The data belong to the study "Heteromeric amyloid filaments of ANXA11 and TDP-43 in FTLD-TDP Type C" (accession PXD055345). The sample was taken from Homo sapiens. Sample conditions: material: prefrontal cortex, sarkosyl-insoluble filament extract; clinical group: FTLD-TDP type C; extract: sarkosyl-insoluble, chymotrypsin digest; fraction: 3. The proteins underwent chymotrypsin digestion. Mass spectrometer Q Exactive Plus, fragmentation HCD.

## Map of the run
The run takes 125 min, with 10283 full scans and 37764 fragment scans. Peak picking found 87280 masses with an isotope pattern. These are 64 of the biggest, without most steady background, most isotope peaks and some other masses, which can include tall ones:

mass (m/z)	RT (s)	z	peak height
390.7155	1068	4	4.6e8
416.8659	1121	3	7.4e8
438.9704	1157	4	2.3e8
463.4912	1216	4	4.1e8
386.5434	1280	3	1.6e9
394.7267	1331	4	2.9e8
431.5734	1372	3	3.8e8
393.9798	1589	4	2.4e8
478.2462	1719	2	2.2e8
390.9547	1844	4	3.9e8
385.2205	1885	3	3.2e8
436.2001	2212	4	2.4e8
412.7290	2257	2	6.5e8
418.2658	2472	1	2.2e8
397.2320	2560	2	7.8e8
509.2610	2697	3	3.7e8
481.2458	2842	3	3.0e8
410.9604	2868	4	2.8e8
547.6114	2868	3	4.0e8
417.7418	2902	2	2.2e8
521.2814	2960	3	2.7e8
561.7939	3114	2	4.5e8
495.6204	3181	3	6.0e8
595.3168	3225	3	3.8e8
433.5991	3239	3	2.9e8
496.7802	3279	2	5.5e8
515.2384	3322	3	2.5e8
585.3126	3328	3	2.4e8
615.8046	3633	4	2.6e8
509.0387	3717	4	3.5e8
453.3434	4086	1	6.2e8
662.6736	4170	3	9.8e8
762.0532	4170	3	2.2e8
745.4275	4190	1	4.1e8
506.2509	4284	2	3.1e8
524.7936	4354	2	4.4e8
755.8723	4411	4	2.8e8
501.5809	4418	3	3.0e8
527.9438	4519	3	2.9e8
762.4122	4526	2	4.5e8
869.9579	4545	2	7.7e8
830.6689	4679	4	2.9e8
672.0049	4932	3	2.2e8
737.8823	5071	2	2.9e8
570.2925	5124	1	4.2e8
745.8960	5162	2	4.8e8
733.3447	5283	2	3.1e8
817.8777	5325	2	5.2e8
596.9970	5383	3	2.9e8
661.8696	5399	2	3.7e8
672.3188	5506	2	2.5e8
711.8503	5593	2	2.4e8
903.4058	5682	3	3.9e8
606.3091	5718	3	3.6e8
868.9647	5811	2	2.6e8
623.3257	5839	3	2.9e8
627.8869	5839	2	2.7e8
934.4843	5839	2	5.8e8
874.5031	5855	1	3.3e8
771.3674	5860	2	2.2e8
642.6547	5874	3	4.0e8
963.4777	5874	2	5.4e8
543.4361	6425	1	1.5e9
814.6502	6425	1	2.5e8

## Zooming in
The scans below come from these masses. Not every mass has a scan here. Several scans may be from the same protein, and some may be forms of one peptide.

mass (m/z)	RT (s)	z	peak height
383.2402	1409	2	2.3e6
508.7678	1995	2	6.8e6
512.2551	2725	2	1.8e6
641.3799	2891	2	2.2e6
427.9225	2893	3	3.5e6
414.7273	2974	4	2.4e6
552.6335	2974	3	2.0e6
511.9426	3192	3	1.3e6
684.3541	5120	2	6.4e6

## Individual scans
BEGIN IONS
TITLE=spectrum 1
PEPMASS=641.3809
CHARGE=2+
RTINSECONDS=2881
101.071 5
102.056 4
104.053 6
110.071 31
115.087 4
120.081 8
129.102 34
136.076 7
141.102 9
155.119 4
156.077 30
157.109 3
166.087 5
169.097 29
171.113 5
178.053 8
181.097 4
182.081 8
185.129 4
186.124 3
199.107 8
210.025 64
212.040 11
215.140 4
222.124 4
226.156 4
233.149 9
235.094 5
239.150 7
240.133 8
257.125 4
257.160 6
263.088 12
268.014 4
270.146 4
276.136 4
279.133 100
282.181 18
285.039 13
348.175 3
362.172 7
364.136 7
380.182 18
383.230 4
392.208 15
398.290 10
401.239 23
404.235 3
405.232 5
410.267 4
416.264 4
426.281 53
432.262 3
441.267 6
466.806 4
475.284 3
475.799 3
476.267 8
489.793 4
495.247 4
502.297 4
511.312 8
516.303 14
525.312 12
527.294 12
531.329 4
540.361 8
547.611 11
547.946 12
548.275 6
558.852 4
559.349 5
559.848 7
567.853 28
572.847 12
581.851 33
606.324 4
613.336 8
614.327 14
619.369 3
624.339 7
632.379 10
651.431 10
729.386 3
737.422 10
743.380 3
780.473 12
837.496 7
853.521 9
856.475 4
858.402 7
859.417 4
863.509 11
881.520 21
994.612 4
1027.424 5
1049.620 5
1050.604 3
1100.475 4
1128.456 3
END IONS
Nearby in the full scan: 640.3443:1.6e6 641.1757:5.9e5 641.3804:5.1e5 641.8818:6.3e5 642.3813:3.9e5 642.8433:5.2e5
Fragment assignments:
233.15 y2 +LT
401.24 y4 +PA
502.30 y5 +T
856.48 y8 +PKE
426.28 b4
651.43 b6 +PK
780.47 b7 +E
881.52 b8 +T
441.27 b8^2
489.79 b9^2 +P
1049.62 b10 +A
525.31 b10^2
581.85 b11^2 +L
102.06 y1-H2O
215.14 y2-H2O
383.23 y4-H2O
239.15 b2-NH3
863.51 b8-H2O
432.26 b8-H2O^2
516.30 b10-H2O^2
572.85 b11-H2O^2
398.29 a4
853.52 a8
632.38 precursor-H2O^2
270.15 internal TPA
282.18 internal PAL
624.34 internal PKETPA
Putative peptide: RVGIPKETPALT (0.99)
Source protein: 3-ketoacyl-CoA thiolase, mitochondrial (ACAA2, P42765)

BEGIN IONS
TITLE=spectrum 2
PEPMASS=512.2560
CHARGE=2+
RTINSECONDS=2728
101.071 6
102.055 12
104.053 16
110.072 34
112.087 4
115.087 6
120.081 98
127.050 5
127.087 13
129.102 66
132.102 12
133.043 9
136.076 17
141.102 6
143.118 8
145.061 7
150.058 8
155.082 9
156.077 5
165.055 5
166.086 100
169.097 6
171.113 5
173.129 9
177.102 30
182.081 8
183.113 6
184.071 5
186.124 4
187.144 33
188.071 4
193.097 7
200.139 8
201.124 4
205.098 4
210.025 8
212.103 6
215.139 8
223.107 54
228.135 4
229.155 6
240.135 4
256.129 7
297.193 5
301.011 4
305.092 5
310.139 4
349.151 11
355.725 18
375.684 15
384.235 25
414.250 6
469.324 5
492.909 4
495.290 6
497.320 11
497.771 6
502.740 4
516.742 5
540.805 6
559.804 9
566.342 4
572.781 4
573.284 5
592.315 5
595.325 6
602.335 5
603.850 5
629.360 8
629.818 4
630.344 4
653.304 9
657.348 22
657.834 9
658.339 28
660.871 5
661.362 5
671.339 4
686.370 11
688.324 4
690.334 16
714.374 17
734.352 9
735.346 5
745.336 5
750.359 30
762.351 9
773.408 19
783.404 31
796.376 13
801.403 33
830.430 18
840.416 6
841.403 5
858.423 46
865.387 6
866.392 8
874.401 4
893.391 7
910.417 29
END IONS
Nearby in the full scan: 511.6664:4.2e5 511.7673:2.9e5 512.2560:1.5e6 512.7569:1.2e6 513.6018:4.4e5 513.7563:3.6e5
Fragment assignments:
166.09 y1 +F
223.11 y2 +G
310.14 y3 +S
796.38 y7
910.42 y8 +N
228.14 b2 +IN
384.24 b3 +R
497.32 b4 +L
657.35 b5 +C(cam)
714.37 b6 +G
801.40 b7 +S
858.42 b8 +G
205.10 y2-H2O
349.15 y4-H2O
893.39 y8-NH3
840.42 b8-H2O
841.40 b8-NH3
200.14 a2
469.32 a4
773.41 a7
830.43 a8
127.05 internal GS-H2O
145.06 internal GS
305.09 internal C(cam)GS
112.09 R-NH3 immonium
120.08 F immonium
133.04 C(cam) immonium
Putative peptide: INRLC(cam)GSGF (0.99)
Source protein: 3-ketoacyl-CoA thiolase, mitochondrial (ACAA2, P42765)

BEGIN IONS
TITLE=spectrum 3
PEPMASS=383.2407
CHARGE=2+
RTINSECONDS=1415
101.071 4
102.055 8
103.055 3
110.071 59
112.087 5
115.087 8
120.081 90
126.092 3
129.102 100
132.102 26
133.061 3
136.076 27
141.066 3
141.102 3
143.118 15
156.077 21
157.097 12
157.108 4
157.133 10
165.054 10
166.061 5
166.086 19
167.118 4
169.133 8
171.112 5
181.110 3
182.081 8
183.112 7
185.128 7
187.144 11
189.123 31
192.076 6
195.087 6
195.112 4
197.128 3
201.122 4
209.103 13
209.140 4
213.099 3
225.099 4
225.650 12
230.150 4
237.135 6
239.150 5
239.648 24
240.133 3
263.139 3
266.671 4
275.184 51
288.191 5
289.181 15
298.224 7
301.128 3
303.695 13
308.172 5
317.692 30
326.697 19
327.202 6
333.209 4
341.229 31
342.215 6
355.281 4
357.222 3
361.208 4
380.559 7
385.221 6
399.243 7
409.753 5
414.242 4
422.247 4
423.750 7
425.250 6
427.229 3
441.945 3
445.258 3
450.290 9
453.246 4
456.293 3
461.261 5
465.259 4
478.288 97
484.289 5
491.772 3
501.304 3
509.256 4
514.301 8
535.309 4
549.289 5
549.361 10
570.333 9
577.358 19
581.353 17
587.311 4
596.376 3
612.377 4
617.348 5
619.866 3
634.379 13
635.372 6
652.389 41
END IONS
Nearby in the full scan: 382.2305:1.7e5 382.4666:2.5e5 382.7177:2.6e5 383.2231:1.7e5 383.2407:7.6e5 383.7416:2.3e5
Fragment assignments:
132.10 y1 +L
189.12 y2 +G
288.19 y3 +V
425.25 y4 +H
581.35 y5 +R
652.39 y6 +A
326.70 y6^2
185.13 b2 +LA
341.23 b3 +R
478.29 b4 +H
239.65 b4^2
577.36 b5 +V
289.18 b5^2
634.38 b6 +G
317.69 b6^2
171.11 y2-H2O
167.12 b2-H2O
461.26 b4-NH3
617.35 b6-NH3
157.13 a2
450.29 a4
549.36 a5
110.07 H immonium
112.09 R-NH3 immonium
Putative peptide: LARHVGL (0.99)
Source protein: 3-ketoacyl-CoA thiolase, mitochondrial (ACAA2, P42765)

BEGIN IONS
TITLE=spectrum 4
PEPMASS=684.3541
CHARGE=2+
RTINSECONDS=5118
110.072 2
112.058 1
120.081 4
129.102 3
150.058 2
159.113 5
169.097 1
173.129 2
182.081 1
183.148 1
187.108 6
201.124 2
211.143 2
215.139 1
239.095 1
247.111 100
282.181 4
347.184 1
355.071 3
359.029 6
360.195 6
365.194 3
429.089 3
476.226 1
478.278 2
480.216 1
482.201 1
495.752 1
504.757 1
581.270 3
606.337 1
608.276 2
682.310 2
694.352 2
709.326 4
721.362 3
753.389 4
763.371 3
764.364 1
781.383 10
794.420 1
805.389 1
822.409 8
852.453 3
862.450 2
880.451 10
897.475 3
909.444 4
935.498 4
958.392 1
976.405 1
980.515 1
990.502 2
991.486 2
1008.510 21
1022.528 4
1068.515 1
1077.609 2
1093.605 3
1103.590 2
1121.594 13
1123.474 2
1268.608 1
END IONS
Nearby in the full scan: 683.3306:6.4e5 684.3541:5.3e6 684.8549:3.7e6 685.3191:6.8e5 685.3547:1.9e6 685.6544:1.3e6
Fragment assignments:
150.06 y1 +M
247.11 y2 +P
360.20 y3 +L
1068.52 y9
187.11 b2 +VS
781.38 b7
880.45 b8 +V
1008.51 b9 +Q
504.76 b9^2
1121.59 b10 +L
169.10 b2-H2O
282.18 b3-H2O
763.37 b7-H2O
764.36 b7-NH3
862.45 b8-H2O
990.50 b9-H2O
991.49 b9-NH3
495.75 b9-H2O^2
1103.59 b10-H2O
159.11 a2
753.39 a7
852.45 a8
980.52 a9
1093.61 a10
173.13 internal SL-CO
183.15 internal LP-CO
201.12 internal SL
211.14 internal LP
215.14 internal LT
365.19 internal QHV
478.28 internal HVQL
480.22 internal DQHV
482.20 internal TDQH
110.07 H immonium
Putative peptide: VSLTDQHVQLPM (0.99)
Source protein: 3-ketoacyl-CoA thiolase, mitochondrial (ACAA2, P42765)

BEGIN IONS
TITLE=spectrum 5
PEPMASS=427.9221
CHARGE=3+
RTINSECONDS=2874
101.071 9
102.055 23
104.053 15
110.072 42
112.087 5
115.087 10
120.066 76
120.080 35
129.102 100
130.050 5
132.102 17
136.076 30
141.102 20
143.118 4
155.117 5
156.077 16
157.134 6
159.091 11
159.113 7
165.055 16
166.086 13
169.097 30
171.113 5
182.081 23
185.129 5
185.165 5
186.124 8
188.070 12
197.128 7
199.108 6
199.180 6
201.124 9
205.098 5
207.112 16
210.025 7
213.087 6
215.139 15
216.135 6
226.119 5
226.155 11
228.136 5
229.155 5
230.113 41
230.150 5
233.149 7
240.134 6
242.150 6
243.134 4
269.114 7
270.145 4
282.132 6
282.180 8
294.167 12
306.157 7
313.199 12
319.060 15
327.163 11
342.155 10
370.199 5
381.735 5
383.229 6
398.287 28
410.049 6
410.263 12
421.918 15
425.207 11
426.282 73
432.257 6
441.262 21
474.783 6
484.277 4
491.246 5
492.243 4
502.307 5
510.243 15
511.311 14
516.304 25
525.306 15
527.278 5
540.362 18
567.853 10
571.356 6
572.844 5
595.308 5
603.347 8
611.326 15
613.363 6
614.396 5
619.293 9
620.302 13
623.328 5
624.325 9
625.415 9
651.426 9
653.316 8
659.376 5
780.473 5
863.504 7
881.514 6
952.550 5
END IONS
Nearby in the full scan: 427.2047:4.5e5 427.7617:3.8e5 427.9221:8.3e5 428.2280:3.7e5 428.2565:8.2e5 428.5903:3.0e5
Same neutral mass as scan 1, in a different charge state and at about the same time. Shared peaks include scan 1's b4, b6, b7, b8, b8^2, b10^2 and y2.
Fragment assignments:
120.07 y1 +T
233.15 y2 +L
313.20 b3 +RVG
426.28 b4 +I
651.43 b6 +PK
780.47 b7 +E
881.51 b8 +T
441.26 b8^2
525.31 b10^2 +PA
102.06 y1-H2O
215.14 y2-H2O
383.23 y4-H2O
484.28 y5-H2O
952.55 y9-NH3
120.08 b2-NH3^2
381.74 b7-H2O^2
863.50 b8-H2O
432.26 b8-H2O^2
516.30 b10-H2O^2
572.84 b11-H2O^2
398.29 a4
421.92 precursor-H2O^3
270.15 internal TPA
282.18 internal PAL
112.09 R-NH3 immonium
Putative peptide: RVGIPKETPALT (0.99)
Source protein: 3-ketoacyl-CoA thiolase, mitochondrial (ACAA2, P42765)

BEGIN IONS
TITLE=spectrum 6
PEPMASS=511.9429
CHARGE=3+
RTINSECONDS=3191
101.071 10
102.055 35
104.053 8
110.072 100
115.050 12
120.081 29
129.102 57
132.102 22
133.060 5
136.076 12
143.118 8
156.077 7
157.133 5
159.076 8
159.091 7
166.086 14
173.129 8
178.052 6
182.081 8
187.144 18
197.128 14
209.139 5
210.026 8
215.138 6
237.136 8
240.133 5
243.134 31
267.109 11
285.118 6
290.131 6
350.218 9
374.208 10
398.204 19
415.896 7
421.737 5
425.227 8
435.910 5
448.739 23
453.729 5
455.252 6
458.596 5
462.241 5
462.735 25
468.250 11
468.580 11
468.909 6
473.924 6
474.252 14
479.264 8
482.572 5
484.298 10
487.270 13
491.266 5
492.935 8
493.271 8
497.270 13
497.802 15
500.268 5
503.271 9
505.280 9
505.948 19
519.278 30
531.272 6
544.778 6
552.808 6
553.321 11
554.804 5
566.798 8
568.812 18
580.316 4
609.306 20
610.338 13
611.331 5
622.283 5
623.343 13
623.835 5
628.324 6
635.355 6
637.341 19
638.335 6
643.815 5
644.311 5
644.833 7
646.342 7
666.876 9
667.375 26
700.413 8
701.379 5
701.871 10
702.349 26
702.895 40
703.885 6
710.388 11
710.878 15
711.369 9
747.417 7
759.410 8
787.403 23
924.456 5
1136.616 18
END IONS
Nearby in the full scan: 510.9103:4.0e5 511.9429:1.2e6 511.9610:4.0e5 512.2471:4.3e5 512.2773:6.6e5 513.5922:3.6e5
Fragment assignments:
132.10 y1 +L
398.20 y3 +HE
497.27 y4 +V
747.42 y6 +HL
374.21 y6^2
666.88 y12^2
710.39 y13^2 +S
492.94 y14^3 +G
115.05 b2 +GG
787.40 b9
924.46 b10 +H
462.74 b10^2
519.28 b11^2 +L
1136.62 b12 +V
568.81 b12^2
637.34 b13^2 +H
701.87 b14^2 +E
243.13 y2-H2O
479.26 y4-H2O
240.13 y4-H2O^2
701.38 y13-H2O^2
453.73 b10-H2O^2
759.41 a9
350.22 internal HLV
102.06 E immonium
110.07 H immonium
493.27 y14^3 M+1
Putative peptide: GGSGSRITAHLVHEL (0.99)
Source protein: 3-ketoacyl-CoA thiolase, mitochondrial (ACAA2, P42765)

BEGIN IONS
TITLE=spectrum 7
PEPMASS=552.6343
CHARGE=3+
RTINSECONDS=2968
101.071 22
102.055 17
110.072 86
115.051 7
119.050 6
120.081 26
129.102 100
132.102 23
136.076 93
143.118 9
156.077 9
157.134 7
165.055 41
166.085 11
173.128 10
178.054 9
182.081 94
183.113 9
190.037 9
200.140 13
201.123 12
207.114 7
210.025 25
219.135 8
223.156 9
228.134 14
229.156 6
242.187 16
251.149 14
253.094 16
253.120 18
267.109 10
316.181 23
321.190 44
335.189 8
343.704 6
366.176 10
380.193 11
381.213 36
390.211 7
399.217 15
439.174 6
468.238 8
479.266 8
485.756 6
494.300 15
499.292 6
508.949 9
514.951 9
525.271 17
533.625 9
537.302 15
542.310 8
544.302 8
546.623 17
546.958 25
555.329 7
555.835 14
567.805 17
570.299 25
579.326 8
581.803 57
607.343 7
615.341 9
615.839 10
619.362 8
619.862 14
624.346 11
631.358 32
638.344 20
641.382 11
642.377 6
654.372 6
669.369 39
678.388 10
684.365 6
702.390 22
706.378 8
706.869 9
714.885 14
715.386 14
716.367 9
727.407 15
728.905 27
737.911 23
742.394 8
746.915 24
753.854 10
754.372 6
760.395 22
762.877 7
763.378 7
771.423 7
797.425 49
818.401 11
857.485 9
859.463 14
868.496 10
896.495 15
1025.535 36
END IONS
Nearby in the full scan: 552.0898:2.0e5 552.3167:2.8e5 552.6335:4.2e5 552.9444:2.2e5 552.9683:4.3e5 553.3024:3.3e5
Fragment assignments:
182.08 y1 +Y
253.12 y2 +A
381.21 y3 +K
494.30 y4 +I
631.36 y5 +H
316.18 y5^2
760.40 y6 +E
859.46 y7 +V
714.89 y12^2
771.42 y13^2 +L
533.63 y14^3 +G
115.05 b2 +GG
228.13 b3 +L
570.30 b6 +GRE
669.37 b7 +V
335.19 b7^2
797.43 b8 +Q
399.22 b8^2
896.50 b9 +V
1025.54 b10 +E
581.80 b11^2 +H
638.34 b12^2 +I
702.39 b13^2 +K
737.91 b14^2 +A
742.39 y6-H2O
485.76 y8-NH3^2
706.38 y12-NH3^2
390.21 b8-H2O^2
728.91 b14-H2O^2
200.14 a3
868.50 a9
546.62 precursor-H2O^3
546.96 precursor-NH3^3
223.16 internal HI-CO
242.19 internal IK
251.15 internal HI
267.11 internal EH
366.18 internal VEH
380.19 internal EHI
101.07 Q immonium
102.06 E immonium
110.07 H immonium
136.08 Y immonium
715.39 y12^2 M+1
Putative peptide: GGLGREVQVEHIKAY (0.99)
Source protein: Carboxymethylenebutenolidase homolog (CMBL, Q96DG6)

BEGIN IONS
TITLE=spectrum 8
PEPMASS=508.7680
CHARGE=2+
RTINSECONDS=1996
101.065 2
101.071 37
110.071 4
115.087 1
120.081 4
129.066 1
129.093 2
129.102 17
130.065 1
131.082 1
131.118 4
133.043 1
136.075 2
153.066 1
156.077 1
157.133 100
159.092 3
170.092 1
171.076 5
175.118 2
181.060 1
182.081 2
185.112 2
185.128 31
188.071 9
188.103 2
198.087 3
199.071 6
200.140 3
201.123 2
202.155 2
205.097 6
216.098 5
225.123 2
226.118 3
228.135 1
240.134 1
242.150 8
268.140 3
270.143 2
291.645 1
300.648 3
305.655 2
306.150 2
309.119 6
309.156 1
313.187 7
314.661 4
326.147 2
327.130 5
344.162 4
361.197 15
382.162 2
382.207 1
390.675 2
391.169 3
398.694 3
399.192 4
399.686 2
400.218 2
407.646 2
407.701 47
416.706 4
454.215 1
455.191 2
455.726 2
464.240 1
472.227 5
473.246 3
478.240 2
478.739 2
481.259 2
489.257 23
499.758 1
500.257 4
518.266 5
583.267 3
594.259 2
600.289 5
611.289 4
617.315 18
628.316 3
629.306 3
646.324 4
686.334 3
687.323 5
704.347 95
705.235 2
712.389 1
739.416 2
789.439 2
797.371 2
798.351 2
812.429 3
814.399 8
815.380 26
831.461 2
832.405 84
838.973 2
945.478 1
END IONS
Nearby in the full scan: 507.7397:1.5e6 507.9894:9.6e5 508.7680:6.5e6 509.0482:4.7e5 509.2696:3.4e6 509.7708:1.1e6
Fragment assignments:
205.10 y1 +W
361.20 y2 +R
489.26 y3 +Q
617.32 y4 +Q
704.35 y5 +S
832.41 y6 +Q
416.71 y6^2
473.25 y7^2 +L
185.13 b2 +AL
313.19 b3 +Q
400.22 b4 +S
812.43 b7 +QQR
472.23 y3-NH3
600.29 y4-NH3
300.65 y4-NH3^2
686.33 y5-H2O
687.32 y5-NH3
344.16 y5-NH3^2
814.40 y6-H2O
815.38 y6-NH3
407.70 y6-H2O^2
464.24 y7-H2O^2
382.21 b4-H2O
157.13 a2
499.76 precursor-H2O^2
500.26 precursor-NH3^2
188.10 internal QS-CO
198.09 internal QS-H2O
216.10 internal QS
242.15 internal LQ
101.07 Q immonium
159.09 W immonium
Putative peptide: ALQSQQRW (0.99)
Source protein: 3-ketoacyl-CoA thiolase, mitochondrial (ACAA2, P42765)

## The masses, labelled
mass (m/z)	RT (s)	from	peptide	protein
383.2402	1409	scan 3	LARHVGL	ACAA2
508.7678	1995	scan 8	ALQSQQRW	ACAA2
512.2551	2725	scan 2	INRLC(cam)GSGF	ACAA2
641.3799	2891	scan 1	RVGIPKETPALT	ACAA2
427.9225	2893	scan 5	RVGIPKETPALT	ACAA2
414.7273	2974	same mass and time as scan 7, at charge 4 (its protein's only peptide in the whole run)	GGLGREVQVEHIKAY	CMBL (rests on one peptide)
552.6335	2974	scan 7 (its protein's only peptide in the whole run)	GGLGREVQVEHIKAY	CMBL (rests on one peptide)
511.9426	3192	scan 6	GGSGSRITAHLVHEL	ACAA2
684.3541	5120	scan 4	VSLTDQHVQLPM	ACAA2

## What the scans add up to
- Scans 1, 2, 3, 4, 5, 6 and 8: 6 peptides of 3-ketoacyl-CoA thiolase, mitochondrial (ACAA2, P42765). These scans cover residues 69-96, 150-161, 183-190 and 355-369 of its 397 residues.